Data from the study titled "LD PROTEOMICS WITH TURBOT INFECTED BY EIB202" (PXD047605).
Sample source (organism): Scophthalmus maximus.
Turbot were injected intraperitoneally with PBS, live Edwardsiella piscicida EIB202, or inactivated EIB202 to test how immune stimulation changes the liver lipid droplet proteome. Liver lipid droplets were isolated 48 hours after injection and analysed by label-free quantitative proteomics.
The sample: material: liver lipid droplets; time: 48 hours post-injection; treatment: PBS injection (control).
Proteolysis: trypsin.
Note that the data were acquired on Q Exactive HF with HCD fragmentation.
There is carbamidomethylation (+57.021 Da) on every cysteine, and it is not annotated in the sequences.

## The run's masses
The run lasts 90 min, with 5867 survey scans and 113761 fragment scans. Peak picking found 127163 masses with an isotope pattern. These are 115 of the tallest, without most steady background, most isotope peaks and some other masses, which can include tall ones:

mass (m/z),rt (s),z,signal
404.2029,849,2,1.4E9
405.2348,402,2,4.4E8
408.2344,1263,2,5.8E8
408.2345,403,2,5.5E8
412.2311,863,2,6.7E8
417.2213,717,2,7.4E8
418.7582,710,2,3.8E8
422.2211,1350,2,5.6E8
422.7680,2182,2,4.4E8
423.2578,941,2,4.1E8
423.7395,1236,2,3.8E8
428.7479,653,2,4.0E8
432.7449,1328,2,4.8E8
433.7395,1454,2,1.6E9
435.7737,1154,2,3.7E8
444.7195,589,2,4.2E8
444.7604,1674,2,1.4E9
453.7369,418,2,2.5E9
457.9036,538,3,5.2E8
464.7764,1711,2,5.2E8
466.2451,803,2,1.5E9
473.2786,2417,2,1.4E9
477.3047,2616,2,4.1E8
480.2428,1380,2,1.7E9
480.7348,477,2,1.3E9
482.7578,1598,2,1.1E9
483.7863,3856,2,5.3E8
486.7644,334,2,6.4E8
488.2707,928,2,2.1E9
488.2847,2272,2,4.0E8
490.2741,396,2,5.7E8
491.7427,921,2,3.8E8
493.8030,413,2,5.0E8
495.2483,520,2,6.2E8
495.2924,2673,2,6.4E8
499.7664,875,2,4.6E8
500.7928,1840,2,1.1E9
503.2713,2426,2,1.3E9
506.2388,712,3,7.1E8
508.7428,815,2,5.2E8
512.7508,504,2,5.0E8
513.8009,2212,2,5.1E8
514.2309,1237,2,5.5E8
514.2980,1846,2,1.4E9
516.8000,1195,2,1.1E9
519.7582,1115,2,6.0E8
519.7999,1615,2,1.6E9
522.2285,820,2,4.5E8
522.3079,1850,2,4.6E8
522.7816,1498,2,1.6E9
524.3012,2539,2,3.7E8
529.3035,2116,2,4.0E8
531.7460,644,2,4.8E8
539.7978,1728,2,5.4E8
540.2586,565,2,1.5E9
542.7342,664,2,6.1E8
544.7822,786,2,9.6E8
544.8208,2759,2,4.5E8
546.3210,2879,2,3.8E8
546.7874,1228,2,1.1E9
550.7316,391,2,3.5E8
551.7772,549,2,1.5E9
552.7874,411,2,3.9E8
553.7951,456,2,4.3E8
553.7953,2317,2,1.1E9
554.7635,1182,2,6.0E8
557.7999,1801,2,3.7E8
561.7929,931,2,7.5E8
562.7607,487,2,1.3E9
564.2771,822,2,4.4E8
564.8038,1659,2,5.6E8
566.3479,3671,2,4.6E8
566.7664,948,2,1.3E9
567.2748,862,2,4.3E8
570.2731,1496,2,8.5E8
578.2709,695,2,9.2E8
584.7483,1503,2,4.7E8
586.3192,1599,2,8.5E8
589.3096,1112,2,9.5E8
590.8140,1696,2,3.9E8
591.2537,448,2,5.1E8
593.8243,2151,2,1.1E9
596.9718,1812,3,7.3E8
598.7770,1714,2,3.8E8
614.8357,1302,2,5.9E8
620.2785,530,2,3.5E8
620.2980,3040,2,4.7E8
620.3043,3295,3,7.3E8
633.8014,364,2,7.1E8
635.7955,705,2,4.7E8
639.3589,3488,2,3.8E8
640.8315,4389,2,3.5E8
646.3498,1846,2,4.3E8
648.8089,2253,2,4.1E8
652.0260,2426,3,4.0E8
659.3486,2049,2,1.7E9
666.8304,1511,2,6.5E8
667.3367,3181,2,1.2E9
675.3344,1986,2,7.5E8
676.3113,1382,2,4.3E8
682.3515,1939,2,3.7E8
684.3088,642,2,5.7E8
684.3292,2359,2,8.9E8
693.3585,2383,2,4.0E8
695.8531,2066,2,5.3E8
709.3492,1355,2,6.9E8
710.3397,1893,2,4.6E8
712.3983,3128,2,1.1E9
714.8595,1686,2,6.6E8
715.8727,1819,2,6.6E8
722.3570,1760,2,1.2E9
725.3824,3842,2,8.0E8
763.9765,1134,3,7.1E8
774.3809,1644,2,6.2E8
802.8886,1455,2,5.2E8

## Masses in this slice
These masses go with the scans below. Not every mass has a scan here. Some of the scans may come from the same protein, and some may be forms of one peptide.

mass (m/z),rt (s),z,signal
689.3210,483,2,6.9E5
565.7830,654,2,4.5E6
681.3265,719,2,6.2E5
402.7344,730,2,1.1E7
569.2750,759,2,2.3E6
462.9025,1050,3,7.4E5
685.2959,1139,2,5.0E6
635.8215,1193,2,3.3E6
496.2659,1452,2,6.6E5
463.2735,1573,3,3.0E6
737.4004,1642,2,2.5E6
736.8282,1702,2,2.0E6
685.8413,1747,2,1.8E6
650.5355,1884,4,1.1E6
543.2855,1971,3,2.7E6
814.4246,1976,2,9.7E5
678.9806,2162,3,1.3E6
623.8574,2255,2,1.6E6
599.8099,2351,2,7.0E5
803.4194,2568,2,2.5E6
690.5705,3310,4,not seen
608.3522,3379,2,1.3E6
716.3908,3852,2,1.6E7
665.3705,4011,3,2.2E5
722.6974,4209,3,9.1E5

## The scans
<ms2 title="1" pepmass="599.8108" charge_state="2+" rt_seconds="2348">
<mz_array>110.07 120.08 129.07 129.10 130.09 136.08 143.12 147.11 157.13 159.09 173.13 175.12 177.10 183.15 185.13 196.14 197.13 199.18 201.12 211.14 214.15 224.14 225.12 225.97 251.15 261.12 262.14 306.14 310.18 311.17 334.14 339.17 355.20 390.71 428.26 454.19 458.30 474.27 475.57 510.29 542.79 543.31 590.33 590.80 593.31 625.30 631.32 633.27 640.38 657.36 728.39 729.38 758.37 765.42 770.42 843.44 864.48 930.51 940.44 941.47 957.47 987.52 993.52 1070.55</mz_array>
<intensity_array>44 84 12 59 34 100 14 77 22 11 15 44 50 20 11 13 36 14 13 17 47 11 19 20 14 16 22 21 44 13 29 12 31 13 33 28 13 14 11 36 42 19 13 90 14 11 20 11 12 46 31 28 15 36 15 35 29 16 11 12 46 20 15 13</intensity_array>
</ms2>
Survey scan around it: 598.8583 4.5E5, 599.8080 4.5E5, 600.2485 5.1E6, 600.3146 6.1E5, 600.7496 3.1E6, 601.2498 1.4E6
Leading candidate: QLNDAFSLYK
Chance of being right: 0.99
Annotation: imm. F = 120.08, y1-18 = 129.10, y1-17 = 130.09, imm. Y = 136.08, y1 = 147.11, internal SL-28 = 173.13, internal SL = 201.12, a2 = 214.15, b2-18 = 224.14, b2-17 = 225.12, internal AFS = 306.14, y2 = 310.18, internal DAF = 334.14, b3-17 = 339.17, b4-17 = 454.19, y4 = 510.29, prec-18^2 = 590.80, y5 = 657.36, y6 = 728.39, y8-17 = 940.44, y8 = 957.47, y9 = 1070.55

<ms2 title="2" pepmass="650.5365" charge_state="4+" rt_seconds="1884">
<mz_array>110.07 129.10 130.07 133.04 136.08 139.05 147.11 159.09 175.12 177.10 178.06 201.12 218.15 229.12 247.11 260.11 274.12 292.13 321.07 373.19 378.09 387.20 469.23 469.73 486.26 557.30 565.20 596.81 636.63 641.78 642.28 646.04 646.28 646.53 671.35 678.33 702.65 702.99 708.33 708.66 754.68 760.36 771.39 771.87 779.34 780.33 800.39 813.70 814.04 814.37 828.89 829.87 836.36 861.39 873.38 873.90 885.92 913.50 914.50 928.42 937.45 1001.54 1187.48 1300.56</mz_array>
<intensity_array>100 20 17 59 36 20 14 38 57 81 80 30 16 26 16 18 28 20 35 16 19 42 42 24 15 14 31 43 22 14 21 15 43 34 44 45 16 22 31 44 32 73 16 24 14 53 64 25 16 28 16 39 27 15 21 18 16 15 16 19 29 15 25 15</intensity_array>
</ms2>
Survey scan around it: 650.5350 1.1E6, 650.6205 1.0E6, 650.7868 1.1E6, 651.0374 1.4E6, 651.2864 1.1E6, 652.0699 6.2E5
Leading candidate: CCGVTNHNDWYAALHENAVPDR
Chance of being right: 0.99
Annotation: imm. H = 110.07, a1 = 133.04, imm. Y = 136.08, imm. W = 159.09, y1 = 175.12, internal VT = 201.12, b2 = 321.07, b3 = 378.09, y3 = 387.20, y8^2 = 469.23, y4 = 486.26, y5 = 557.30, y11^2 = 596.81, y16^3 = 636.63, prec-18^4 = 646.04, prec-17^4 = 646.28, prec-17^4 13C = 646.53, y6 = 671.35, y12^2 = 678.33, y18^3 = 708.33, y18^3 13C = 708.66, y20^3 = 760.36, y13^2 = 771.39, y7 = 800.39, y21^3 = 813.70, y14^2 = 828.89, y15^2 = 885.92, y8 = 937.45

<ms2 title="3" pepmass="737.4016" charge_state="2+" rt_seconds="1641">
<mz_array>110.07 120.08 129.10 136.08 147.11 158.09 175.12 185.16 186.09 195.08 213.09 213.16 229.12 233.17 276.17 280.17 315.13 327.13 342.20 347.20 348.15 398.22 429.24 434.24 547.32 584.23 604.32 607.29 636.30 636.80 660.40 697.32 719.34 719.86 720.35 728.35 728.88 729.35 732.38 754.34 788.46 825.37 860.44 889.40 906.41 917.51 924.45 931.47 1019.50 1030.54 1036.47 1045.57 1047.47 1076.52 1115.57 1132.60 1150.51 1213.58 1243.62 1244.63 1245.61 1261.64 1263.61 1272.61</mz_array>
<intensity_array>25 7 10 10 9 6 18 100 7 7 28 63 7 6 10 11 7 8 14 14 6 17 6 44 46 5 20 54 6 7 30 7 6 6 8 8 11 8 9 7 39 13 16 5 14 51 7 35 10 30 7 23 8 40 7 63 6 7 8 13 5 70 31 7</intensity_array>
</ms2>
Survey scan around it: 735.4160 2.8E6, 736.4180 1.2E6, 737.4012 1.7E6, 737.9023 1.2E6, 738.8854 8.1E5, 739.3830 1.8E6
Leading candidate: LVESQEQILSATR
Chance of being right: 0.99
Annotation: y1-17 = 158.09, y1 = 175.12, a2 = 185.16, b2 = 213.16, internal VE = 229.12, y2 = 276.17, b3 = 342.20, y3 = 347.20, b4 = 429.24, y4 = 434.24, y5 = 547.32, y6 = 660.40, y7 = 788.46, y8 = 917.51, y9 = 1045.57, y10-17 = 1115.57, y10 = 1132.60, y11-18 = 1243.62, y11 = 1261.64
Another precursor seems to contribute: STGSIVAQQPFGGAR (2+), giving y6 = 604.32, y7 = 732.38, y8 = 860.44, y9 = 931.47, y10 = 1030.54

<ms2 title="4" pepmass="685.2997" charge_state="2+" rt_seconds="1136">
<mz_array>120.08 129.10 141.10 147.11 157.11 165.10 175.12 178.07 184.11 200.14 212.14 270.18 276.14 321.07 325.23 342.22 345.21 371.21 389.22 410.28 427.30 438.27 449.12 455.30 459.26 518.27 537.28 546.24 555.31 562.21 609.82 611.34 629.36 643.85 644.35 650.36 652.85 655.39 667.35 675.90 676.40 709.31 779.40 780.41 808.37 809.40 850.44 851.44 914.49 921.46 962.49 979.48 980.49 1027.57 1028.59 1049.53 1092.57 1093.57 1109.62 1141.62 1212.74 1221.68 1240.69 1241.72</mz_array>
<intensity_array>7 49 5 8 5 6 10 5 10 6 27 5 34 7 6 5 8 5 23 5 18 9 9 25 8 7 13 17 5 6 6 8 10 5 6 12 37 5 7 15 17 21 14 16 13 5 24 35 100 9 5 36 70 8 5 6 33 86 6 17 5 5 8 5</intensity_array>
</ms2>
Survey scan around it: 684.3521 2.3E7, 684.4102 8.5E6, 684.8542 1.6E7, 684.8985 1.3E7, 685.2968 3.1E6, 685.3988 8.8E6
Leading candidate: CCQLVYPGCGR
Chance of being right: 0.90
Annotation: y1-18 = 157.11, y1 = 175.12, b2 = 321.07, b3 = 449.12, y5 = 546.24, b4 = 562.21, y6 = 709.31, y7 = 808.37, y8 = 921.46, y9 = 1049.53
Another precursor seems to contribute: M[Oxidation]KLEAEIAQYR (2+), giving b2 = 276.14, b3 = 389.22, y4 = 537.28, y5 = 650.36, y6 = 779.40, y7 = 850.44, y8 = 979.48, y9 = 1092.57

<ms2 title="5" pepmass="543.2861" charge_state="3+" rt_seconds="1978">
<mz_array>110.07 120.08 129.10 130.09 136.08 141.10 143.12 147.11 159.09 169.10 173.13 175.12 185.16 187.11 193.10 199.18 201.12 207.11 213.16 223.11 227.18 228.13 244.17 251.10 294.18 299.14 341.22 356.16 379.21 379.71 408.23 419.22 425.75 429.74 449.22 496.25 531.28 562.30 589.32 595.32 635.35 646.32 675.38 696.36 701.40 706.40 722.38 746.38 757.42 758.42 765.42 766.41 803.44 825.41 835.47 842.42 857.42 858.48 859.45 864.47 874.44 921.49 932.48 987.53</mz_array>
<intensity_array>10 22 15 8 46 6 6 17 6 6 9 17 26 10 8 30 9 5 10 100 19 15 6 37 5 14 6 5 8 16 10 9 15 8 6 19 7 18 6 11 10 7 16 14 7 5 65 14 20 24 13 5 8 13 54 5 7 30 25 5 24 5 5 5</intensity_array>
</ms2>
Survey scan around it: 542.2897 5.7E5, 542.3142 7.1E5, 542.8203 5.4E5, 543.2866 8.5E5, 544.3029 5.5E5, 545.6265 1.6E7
Leading candidate: RYEILQETVSAYR
Chance of being right: 0.99
Annotation: imm. Y = 136.08, y1 = 175.12, b3 = 449.22, y4 = 496.25, b4 = 562.30, y5 = 595.32, y11-17^2 = 646.32, b5 = 675.38, y6 = 696.36, b6 = 803.44, y7 = 825.41, b7 = 932.48

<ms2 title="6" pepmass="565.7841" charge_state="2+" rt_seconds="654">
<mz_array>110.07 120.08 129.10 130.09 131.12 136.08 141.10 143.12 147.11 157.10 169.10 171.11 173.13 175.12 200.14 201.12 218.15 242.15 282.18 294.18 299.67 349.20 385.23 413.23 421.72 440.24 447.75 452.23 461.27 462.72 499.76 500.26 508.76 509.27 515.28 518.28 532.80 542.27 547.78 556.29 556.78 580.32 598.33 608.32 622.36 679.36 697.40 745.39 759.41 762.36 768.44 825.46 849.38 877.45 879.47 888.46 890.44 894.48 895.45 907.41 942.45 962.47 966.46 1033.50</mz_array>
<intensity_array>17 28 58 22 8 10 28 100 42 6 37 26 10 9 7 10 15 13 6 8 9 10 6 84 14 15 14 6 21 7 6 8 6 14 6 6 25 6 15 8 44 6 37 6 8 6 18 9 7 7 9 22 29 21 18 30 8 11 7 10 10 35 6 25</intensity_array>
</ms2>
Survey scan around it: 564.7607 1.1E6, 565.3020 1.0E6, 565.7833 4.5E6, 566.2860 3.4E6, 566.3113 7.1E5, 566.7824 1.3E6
Leading candidate: PALSEEEVEK
Chance of being right: 0.99
Annotation: y1-18 = 129.10, y1-17 = 130.09, a2 = 141.10, y1 = 147.11, b2 = 169.10, b3 = 282.18, prec-18^2 = 556.78, y6 = 762.36, y7 = 849.38, y8 = 962.47, y9 = 1033.50

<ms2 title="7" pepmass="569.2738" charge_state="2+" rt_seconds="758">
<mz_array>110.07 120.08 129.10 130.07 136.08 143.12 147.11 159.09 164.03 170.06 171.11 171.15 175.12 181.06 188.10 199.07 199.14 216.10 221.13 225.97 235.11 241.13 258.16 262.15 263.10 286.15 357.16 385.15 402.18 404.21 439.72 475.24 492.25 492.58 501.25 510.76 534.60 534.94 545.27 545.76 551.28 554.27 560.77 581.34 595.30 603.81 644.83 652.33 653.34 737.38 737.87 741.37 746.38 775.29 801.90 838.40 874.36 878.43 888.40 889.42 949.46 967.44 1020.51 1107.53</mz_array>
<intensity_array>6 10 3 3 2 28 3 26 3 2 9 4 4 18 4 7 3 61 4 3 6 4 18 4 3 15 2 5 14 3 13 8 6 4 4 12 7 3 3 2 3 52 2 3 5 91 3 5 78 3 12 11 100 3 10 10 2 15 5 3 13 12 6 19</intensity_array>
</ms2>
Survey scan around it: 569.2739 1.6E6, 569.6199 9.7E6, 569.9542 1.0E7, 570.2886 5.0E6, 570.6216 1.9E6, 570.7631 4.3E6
Leading candidate: GIEGETFQEK
Chance of being right: 0.90
Annotation: imm. F = 120.08, y1-18 = 129.10, a2 = 143.12, y1 = 147.11, b2 = 171.11, y3 = 404.21, y4 = 551.28, y5 = 652.33, y7 = 838.40, y8 = 967.44

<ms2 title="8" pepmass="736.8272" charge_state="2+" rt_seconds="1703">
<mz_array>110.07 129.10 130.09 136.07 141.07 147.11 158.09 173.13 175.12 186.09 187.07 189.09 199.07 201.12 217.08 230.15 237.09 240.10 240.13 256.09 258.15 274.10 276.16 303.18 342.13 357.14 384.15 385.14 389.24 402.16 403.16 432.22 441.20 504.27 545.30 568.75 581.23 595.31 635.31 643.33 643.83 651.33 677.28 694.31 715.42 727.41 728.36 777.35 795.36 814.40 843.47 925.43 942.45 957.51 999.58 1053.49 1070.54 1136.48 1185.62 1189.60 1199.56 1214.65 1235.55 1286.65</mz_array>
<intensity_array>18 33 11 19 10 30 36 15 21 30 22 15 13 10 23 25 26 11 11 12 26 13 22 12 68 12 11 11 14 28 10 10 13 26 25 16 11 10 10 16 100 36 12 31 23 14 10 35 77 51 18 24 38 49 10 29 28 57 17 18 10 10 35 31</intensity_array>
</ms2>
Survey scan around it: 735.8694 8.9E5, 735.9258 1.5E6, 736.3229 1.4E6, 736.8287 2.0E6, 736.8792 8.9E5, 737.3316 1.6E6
Leading candidate: ADSEQQYFDIEK
Chance of being right: 0.90
Annotation: y1-18 = 129.10, y1-17 = 130.09, imm. Y = 136.07, y1 = 147.11, b2 = 187.07, b3-18 = 256.09, y2-18 = 258.15, b3 = 274.10, y2 = 276.16, b4-18 = 385.14, y3 = 389.24, y4 = 504.27, y5 = 651.33, y6 = 814.40, y7-17 = 925.43, y7 = 942.45, y8-17 = 1053.49, y9 = 1199.56

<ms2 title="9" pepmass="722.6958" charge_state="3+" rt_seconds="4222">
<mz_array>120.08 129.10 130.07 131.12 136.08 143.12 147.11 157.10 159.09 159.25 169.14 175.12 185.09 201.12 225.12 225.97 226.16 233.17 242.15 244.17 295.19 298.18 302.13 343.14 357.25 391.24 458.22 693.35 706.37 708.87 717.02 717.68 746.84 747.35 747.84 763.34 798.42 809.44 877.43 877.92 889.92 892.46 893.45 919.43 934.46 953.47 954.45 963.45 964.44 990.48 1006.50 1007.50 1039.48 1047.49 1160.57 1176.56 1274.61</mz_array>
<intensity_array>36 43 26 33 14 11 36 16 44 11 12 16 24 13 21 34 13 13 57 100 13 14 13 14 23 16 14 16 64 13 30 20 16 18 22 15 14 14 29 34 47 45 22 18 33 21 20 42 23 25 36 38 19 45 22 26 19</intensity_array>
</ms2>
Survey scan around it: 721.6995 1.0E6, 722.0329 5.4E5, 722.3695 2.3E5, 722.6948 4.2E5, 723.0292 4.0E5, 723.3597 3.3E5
Leading candidate: KVGAM[Oxidation]WTEAGLNWSDFLPK
Chance of being right: 0.99
Annotation: imm. F = 120.08, y1-18 = 129.10, y1 = 147.11, imm. W = 159.09, y2-18 = 226.16, internal AGL = 242.15, y2 = 244.17, internal TEA = 302.13, y3 = 357.25, y6 = 706.37, prec-17^3 = 717.02, y7 = 892.46, b8 = 919.43, b9 = 990.48, y8 = 1006.50, y8 13C = 1007.50, b10 = 1047.49, b11 = 1160.57, b12 = 1274.61

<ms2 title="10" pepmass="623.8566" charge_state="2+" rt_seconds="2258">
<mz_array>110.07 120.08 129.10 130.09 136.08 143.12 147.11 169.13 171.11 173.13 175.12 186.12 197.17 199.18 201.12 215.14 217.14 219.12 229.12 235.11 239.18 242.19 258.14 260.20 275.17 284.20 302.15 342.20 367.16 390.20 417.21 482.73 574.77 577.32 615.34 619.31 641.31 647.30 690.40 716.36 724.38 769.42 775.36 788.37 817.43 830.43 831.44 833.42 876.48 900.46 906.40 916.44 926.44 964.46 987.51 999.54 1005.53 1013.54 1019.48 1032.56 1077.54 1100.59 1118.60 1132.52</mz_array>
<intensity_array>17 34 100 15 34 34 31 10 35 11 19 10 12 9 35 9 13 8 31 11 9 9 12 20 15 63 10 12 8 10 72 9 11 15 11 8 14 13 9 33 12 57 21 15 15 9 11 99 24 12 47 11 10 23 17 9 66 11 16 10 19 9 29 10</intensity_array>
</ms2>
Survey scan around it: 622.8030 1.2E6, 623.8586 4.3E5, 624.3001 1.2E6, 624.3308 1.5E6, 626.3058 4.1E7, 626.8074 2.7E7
Leading candidate: KIEWLTSELK
Chance of being right: 0.99
Annotation: y1-18 = 129.10, y1-17 = 130.09, y1 = 147.11, b2 = 242.19, y2 = 260.20, y5 = 577.32, prec-17^2 = 615.34, y6 = 690.40, y7 = 876.48, b8 = 987.51, y8 = 1005.53, b9 = 1100.59, y9 = 1118.60
Another precursor seems to contribute: AVLMPM[Oxidation]VESVR (2+), giving b2 = 171.11, y1 = 175.12, b3 = 284.20, y7 = 833.42, y8 = 964.46, y9 = 1077.54

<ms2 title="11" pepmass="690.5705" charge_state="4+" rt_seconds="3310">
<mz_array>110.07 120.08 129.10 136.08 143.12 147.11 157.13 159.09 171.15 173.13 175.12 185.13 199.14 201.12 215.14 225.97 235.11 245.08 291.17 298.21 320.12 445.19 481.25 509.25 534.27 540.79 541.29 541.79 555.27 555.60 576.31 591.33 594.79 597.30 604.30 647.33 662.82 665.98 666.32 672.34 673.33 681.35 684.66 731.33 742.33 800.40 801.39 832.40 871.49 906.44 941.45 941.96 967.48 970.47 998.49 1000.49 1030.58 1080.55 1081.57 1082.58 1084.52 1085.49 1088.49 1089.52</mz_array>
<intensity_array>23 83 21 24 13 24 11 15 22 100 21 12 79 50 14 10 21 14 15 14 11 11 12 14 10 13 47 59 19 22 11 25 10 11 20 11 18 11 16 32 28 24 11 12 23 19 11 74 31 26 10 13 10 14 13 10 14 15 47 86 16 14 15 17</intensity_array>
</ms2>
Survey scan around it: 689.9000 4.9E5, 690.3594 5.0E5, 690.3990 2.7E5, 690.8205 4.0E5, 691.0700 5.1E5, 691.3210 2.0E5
Leading candidate: SLEDFGDGGAFPEIHVAQFPHEM[Oxidation]GR
Chance of being right: 0.90
Annotation: imm. H = 110.07, imm. F = 120.08, a2 = 173.13, y1 = 175.12, b2 = 201.12, internal DFG = 320.12, b4 = 445.19, y14^3 = 555.27, y14^3 13C = 555.60, internal PEIHV = 576.31, y15^3 = 604.30, y11^2 = 662.82, y18^3 = 665.98, y18^3 13C = 666.32, y6 = 742.33, y14-64^2 = 800.40, y14^2 = 832.40, y16^2 = 941.45, y18^2 = 998.49, y20^2 = 1084.52, y9 = 1088.49

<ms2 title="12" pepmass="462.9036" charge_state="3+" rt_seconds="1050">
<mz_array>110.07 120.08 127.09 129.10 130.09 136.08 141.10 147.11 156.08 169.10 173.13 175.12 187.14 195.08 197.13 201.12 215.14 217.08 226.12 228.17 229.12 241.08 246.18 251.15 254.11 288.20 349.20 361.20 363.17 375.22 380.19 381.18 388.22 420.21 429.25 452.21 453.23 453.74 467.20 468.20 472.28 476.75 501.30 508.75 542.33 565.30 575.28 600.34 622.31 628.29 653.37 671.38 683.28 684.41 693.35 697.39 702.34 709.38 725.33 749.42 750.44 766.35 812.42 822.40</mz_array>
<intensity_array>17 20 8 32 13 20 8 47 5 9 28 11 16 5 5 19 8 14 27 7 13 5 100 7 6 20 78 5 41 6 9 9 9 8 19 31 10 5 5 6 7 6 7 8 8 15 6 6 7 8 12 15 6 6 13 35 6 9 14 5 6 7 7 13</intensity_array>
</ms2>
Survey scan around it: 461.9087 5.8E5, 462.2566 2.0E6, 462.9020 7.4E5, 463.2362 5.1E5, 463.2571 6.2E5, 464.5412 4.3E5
Leading candidate: IEHLEAELASM[Oxidation]K
Chance of being right: 0.99
Annotation: imm. H = 110.07, y1-18 = 129.10, y1-17 = 130.09, y1 = 147.11, a2 = 215.14, y3-18 = 363.17, b3 = 380.19, y3 = 381.18, y4-64 = 388.22, y4 = 452.21, y5-64 = 501.30, y5 = 565.30, b5 = 622.31, b6 = 693.35, b7 = 822.40
Another precursor seems to contribute: IDPGAPLDK (2+), giving b2 = 229.12, y3 = 375.22, y4 = 472.28, y7 = 697.39, y8 = 812.42

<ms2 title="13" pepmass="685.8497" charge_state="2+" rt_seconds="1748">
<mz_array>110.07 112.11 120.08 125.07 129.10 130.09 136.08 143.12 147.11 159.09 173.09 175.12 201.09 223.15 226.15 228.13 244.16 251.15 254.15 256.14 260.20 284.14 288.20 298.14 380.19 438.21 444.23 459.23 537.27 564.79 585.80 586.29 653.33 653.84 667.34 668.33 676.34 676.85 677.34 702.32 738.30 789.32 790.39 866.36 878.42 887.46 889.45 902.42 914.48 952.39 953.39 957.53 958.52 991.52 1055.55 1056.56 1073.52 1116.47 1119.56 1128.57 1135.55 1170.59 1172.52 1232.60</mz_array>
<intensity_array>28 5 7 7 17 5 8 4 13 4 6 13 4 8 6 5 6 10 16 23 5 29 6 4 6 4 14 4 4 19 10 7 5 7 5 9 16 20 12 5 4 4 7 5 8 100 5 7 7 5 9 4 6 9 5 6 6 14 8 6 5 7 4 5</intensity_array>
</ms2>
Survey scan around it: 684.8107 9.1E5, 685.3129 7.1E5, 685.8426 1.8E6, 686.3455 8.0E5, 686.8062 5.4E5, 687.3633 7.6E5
Leading candidate: IEHLEAELASMK
Chance of being right: 0.90
Annotation: imm. H = 110.07, y1-18 = 129.10, y1-17 = 130.09, y1 = 147.11, b3 = 380.19, y10^2 = 564.79, prec-18^2 = 676.85, prec-17^2 = 677.34, y8 = 878.42, y9 = 991.52, y10 = 1128.57

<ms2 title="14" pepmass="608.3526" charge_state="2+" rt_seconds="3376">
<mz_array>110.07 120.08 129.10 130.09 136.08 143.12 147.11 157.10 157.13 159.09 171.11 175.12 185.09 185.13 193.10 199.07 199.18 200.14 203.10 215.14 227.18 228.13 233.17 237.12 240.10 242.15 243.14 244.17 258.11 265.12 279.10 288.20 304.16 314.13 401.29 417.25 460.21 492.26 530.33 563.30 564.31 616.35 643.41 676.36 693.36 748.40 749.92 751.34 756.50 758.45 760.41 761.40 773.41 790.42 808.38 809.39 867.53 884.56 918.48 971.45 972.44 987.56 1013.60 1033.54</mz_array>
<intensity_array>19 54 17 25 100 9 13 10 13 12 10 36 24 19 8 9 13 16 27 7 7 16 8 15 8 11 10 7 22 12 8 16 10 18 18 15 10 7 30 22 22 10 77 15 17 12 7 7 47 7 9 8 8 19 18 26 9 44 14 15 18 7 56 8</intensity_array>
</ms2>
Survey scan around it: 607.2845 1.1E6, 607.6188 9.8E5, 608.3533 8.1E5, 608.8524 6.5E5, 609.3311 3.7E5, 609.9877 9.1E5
Leading candidate: TTEQILEILR
Chance of being right: 0.99
Annotation: b2-18 = 185.09, b2 = 203.10, y2 = 288.20, b3-18 = 314.13, y3 = 401.29, b4 = 460.21, y4 = 530.33, y5 = 643.41, y6 = 756.50, y7-17 = 867.53, y7 = 884.56, y8 = 1013.60
Another precursor seems to contribute: TYVQEEVYDEFLER (3+), giving b2 = 265.12, y2 = 304.16, y3 = 417.25, y4 = 564.31, y5 = 693.36, y7 = 971.45

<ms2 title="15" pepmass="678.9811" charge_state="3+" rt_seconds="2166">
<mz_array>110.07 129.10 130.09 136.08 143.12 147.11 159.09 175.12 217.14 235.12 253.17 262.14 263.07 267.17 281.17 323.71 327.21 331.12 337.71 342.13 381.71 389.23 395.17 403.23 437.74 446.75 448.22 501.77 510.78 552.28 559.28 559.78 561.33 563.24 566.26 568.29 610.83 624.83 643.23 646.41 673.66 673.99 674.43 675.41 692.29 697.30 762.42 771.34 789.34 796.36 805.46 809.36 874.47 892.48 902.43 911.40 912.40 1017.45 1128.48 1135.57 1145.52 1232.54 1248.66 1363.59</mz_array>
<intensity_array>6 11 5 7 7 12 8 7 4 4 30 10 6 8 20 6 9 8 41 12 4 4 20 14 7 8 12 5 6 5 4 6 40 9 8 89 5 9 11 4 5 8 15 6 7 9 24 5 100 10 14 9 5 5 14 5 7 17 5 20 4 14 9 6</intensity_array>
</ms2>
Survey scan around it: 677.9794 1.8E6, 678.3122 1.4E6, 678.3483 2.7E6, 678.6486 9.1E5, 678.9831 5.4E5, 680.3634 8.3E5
Leading candidate: no reliable match

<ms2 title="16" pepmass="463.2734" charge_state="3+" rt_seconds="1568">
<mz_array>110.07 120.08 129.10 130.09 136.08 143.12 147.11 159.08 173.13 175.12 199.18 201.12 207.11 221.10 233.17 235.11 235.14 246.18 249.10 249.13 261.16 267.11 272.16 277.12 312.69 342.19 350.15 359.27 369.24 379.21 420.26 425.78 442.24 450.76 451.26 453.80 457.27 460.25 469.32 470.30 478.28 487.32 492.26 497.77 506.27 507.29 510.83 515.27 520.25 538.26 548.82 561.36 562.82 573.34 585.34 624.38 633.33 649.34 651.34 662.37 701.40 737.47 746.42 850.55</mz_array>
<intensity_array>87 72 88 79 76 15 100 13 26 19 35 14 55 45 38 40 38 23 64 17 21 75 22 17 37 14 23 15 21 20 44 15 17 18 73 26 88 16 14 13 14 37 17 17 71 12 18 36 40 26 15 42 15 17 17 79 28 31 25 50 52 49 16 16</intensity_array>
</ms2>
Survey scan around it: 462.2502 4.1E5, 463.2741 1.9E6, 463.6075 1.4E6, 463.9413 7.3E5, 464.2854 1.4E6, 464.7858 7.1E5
Leading candidate: EHTGLLLHQLVK
Chance of being right: 0.99
Annotation: imm. H = 110.07, y1-18 = 129.10, y1-17 = 130.09, y1 = 147.11, internal TG = 159.08, y2 = 246.18, b2-18 = 249.10, b2 = 267.11, internal TGL = 272.16, y5^2 = 312.69, b3-18 = 350.15, y3 = 359.27, y6^2 = 369.24, internal LHQ = 379.21, y11^3 = 420.26, y7^2 = 425.78, b8-18^2 = 442.24, prec-18^3 = 457.27, y4-18 = 469.32, internal HQLV = 478.28, y4 = 487.32, b9-18^2 = 506.27, y9^2 = 510.83, b9^2 = 515.27, b5-18 = 520.25, b5 = 538.26, y10^2 = 561.36, b10-18^2 = 562.82, y5 = 624.38, b6-18 = 633.33, b6 = 651.34, y6 = 737.47, b7-18 = 746.42, y7 = 850.55

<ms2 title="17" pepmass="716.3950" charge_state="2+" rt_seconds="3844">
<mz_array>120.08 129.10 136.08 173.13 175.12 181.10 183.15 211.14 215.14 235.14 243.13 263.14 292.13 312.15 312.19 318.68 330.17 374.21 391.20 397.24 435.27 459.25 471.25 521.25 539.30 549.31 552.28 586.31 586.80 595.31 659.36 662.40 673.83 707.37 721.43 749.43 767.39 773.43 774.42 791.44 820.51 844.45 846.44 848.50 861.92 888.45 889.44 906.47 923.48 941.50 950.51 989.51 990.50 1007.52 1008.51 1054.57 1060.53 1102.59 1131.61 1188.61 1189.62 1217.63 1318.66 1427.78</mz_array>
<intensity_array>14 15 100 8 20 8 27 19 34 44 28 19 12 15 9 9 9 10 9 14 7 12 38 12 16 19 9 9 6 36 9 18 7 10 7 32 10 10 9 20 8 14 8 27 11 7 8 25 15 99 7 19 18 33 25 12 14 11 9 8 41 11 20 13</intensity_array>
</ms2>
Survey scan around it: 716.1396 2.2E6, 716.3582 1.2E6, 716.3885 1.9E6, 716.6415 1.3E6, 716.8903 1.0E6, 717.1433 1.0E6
Leading candidate: no reliable match
Seems to contain ions of: RPEGVPLVYESFNWQHGVFVGASMR (4+), giving y1 = 175.12, y5 = 521.25, b5 = 539.30, b7 = 749.43, y7 = 767.39, b8 = 848.50, y9 = 923.48, y10 = 1060.53

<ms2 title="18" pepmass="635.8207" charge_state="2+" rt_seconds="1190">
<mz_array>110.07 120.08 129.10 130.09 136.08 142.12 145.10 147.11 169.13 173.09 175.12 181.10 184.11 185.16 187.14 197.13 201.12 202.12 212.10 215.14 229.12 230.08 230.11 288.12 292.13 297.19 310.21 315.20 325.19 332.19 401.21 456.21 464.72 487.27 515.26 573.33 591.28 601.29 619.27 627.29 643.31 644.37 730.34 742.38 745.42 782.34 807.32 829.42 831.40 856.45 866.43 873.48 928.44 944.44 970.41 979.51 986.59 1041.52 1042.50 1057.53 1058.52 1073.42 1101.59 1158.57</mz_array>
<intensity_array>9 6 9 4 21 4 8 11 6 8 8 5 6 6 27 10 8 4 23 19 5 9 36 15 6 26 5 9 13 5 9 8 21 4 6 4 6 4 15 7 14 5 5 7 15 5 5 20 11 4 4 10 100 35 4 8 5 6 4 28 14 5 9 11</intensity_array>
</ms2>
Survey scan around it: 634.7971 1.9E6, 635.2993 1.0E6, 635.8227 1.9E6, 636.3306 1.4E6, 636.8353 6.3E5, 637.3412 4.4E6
Leading candidate: AGTLPTEQYYK
Chance of being right: 0.99
Annotation: y1-18 = 129.10, y1-17 = 130.09, imm. Y = 136.08, y1 = 147.11, internal TL-28 = 187.14, internal TL-18 = 197.13, a3 = 202.12, b3-18 = 212.10, internal TL = 215.14, b3 = 230.11, internal QY = 292.13, b4-18 = 325.19, y3-17 = 456.21, y7^2 = 464.72, y4 = 601.29, internal PTEQY = 619.27, y5 = 730.34, internal PTEQYY = 782.34, y7 = 928.44, b9-17 = 944.44, y8 = 1041.52

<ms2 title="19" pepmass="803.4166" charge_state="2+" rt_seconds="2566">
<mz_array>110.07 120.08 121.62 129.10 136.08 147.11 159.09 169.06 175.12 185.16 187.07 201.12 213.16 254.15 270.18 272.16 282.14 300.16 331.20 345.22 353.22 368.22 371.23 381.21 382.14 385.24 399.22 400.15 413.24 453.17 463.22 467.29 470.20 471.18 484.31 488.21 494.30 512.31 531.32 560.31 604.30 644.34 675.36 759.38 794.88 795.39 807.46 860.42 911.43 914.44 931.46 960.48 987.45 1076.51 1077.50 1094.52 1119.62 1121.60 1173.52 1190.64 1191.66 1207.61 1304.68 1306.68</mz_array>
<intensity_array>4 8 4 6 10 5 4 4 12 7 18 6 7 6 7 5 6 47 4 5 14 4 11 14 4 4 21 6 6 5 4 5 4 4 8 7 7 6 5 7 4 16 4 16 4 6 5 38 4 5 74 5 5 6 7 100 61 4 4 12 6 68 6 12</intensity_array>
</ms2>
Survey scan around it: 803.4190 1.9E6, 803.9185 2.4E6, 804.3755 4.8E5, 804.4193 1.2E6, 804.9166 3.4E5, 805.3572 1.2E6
Leading candidate: EGLVLYATDNNAGLR
Chance of being right: 0.99
Annotation: imm. Y = 136.08, b2-18 = 169.06, y1 = 175.12, internal LV-28 = 185.16, b2 = 187.07, internal LV = 213.16, internal GLV = 270.18, a3 = 272.16, b3-18 = 282.14, b3 = 300.16, y3 = 345.22, a4 = 371.23, b4-18 = 381.21, b4 = 399.22, a5 = 484.31, b5-18 = 494.30, b5 = 512.31, y6 = 644.34, b6 = 675.36, y7 = 759.38, y8 = 860.42, y9-17 = 914.44, y9 = 931.46, y10-17 = 1077.50, y10 = 1094.52, y11 = 1207.61, y12 = 1306.68

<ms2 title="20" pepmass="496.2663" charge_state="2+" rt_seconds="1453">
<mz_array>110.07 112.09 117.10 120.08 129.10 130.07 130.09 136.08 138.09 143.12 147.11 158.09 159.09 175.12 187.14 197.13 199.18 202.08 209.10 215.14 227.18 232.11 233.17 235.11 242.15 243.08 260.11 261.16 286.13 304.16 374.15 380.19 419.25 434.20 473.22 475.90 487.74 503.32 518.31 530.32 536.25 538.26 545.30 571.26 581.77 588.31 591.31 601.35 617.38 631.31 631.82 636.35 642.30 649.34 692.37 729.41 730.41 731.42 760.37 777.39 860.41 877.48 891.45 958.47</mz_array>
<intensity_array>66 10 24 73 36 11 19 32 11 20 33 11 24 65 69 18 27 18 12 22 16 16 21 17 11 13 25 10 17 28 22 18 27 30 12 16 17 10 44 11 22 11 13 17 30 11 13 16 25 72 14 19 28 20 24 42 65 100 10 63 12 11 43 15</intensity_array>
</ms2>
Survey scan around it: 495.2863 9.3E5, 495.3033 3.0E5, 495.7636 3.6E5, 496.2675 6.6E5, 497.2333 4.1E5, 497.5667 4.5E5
Leading candidate: TIQLTMER
Chance of being right: 0.98
Annotation: imm. R-17 = 112.09, y1-17 = 158.09, y1 = 175.12, a2 = 187.14, b2-18 = 197.13, b2 = 215.14, y2 = 304.16, y6-18^2 = 380.19, y4 = 536.25, y5 = 649.34, y6-17 = 760.37, y6 = 777.39

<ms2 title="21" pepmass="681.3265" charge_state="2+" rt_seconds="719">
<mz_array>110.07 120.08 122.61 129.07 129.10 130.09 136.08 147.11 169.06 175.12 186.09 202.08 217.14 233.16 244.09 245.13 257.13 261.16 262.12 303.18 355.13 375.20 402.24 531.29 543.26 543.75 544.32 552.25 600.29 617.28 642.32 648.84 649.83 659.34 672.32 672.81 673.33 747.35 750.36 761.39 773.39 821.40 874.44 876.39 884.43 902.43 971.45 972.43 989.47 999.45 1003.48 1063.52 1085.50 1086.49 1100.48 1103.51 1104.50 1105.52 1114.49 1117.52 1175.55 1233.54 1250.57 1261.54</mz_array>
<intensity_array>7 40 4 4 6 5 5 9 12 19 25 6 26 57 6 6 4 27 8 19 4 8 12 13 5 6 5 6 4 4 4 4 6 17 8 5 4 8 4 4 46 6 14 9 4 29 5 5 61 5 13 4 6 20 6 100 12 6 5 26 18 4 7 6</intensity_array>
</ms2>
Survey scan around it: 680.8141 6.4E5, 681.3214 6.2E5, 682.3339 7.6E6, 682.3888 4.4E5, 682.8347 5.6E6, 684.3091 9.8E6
Leading candidate: MLNETNDQLQR
Chance of being right: 0.99
Annotation: y1 = 175.12, a2 = 217.14, b2 = 245.13, y2 = 303.18, y4 = 544.32, y5-17 = 642.32, y5 = 659.34, prec-18^2 = 672.32, prec-17^2 = 672.81, y6 = 773.39, y7 = 874.44, y8 = 1003.48, y9 = 1117.52

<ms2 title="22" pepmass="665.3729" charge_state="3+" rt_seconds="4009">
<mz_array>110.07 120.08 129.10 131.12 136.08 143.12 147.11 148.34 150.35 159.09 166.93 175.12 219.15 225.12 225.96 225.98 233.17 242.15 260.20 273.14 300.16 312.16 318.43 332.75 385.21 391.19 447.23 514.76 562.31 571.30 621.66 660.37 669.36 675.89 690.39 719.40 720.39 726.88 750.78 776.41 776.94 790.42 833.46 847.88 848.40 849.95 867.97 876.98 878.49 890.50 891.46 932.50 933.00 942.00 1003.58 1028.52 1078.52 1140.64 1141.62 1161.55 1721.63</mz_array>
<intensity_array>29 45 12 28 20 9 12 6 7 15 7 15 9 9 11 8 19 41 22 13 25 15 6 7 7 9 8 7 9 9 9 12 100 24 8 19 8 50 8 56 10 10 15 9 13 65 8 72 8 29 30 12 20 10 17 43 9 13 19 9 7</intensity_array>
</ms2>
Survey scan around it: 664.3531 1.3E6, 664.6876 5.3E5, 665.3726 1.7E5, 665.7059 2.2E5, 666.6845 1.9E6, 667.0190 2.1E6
Leading candidate: LQSDISPLHLSLSVLSER
Chance of being right: 0.90
Annotation: imm. H = 110.07, y1 = 175.12, b2-17 = 225.12, b2 = 242.15, b3-17 = 312.16, y3 = 391.19, y10-17^2 = 562.31, y12^2 = 675.89, y6 = 690.39, y13^2 = 719.40, y15^2 = 833.46, y16-18^2 = 867.97, y16^2 = 876.98, y8 = 890.50, y17-17^2 = 932.50, y17-17^2 13C = 933.00, y9 = 1003.58, y10 = 1140.64

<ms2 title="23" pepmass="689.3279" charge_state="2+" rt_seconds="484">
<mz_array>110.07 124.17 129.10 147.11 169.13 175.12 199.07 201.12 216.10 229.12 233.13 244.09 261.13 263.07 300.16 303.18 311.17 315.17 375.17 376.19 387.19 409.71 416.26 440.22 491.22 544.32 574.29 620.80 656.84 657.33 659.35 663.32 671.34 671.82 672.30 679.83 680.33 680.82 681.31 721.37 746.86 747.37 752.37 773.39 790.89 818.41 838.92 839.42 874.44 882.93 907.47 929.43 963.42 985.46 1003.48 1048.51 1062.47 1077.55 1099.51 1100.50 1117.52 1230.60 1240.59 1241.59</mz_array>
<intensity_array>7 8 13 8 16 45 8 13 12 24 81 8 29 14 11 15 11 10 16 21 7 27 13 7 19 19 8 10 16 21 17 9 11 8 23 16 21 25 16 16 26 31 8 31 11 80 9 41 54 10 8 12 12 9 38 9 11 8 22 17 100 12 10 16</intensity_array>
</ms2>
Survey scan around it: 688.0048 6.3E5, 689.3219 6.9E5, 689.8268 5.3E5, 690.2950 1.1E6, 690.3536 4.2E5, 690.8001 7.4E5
Compared with scan 21, this peptide measures about 16.00 Da heavier. The peaks in common include scan 21's y1, y2, y4, y5, y6, y7, y8 and y9.
Leading candidate: M[Oxidation]LNETNDQLQR
Chance of being right: 0.99
Annotation: y1 = 175.12, internal TN = 216.10, a2 = 233.13, internal NE = 244.09, b2 = 261.13, y2 = 303.18, b3-64 = 311.17, b3 = 375.17, y6^2 = 387.19, y3 = 416.26, y4 = 544.32, y5 = 659.35, prec-18^2 = 680.33, prec-17^2 = 680.82, y6 = 773.39, y7 = 874.44, y8-18 = 985.46, y8 = 1003.48, y9-18 = 1099.51, y9-17 = 1100.50, y9 = 1117.52, y10 = 1230.60

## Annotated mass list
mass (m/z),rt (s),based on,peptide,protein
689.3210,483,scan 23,M[Oxidation]LNETNDQLQR,Putative nucleoprotein TPR-like (A0A2U9BKY9)
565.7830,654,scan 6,PALSEEEVEK,Serotransferrin (A0A6A4TNT9)
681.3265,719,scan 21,MLNETNDQLQR,Putative nucleoprotein TPR-like (A0A2U9BKY9)
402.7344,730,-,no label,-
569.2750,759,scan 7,GIEGETFQEK,Putative nucleoprotein TPR-like (A0A2U9BKY9)
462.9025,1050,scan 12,IEHLEAELASM[Oxidation]K,Putative nucleoprotein TPR-like (A0A2U9BKY9)
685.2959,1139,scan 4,CCQLVYPGCGR,Tetraspanin (A0A6A4SFE2)
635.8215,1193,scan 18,AGTLPTEQYYK,Serotransferrin (A0A6A4TNT9)
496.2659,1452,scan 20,TIQLTMER,Putative nucleoprotein TPR-like (A0A2U9BKY9)
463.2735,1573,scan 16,EHTGLLLHQLVK,Serotransferrin (A0A6A4TNT9)
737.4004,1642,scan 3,LVESQEQILSATR,Putative nucleoprotein TPR-like (A0A2U9BKY9)
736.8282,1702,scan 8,ADSEQQYFDIEK,Putative nucleoprotein TPR-like (A0A2U9BKY9)
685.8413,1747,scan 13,IEHLEAELASMK,Putative nucleoprotein TPR-like (A0A2U9BKY9)
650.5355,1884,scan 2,CCGVTNHNDWYAALHENAVPDR,Tetraspanin (A0A6A4SFE2)
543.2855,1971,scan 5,RYEILQETVSAYR,Putative nucleoprotein TPR-like (A0A2U9BKY9)
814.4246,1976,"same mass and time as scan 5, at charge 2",RYEILQETVSAYR,Putative nucleoprotein TPR-like (A0A2U9BKY9)
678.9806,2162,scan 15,no label,-
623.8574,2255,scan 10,KIEWLTSELK,Putative nucleoprotein TPR-like (A0A2U9BKY9)
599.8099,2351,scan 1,QLNDAFSLYK,Putative nucleoprotein TPR-like (A0A2U9BKY9)
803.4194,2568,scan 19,EGLVLYATDNNAGLR,Tetraspanin (A0A6A4SFE2)
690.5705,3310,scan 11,SLEDFGDGGAFPEIHVAQFPHEM[Oxidation]GR,SNW domain-containing protein 1 (A0A6A4RL00)
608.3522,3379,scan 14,TTEQILEILR,Putative nucleoprotein TPR-like (A0A2U9BKY9)
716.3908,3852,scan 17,no label,-
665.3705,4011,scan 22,LQSDISPLHLSLSVLSER,Putative nucleoprotein TPR-like (A0A2U9BKY9)
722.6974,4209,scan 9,KVGAM[Oxidation]WTEAGLNWSDFLPK,Serotransferrin (A0A6A4TNT9)

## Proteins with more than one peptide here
- Scans 1, 3, 5, 7, 8, 10, 12, 13, 14, 20, 21, 22 and 23: 11 peptides of Putative nucleoprotein TPR-like (SMAX5B_000803, A0A2U9BKY9). These scans cover residues 48-59, 61-73, 94-103, 188-197, 661-670, 679-689, 711-723, 808-815, 828-839, 1196-1205 and 1304-1321 of its 2521 residues.
- Scans 2, 4 and 19: 3 peptides of Tetraspanin (F2P81_018986, A0A6A4SFE2). These scans cover residues 157-171 and 183-215 of its 275 residues.
- Scans 6, 9, 16 and 18: 4 peptides of Serotransferrin (F2P81_000588, A0A6A4TNT9). These scans cover residues 1854-1863, 1914-1936 and 2010-2028 of its 2221 residues.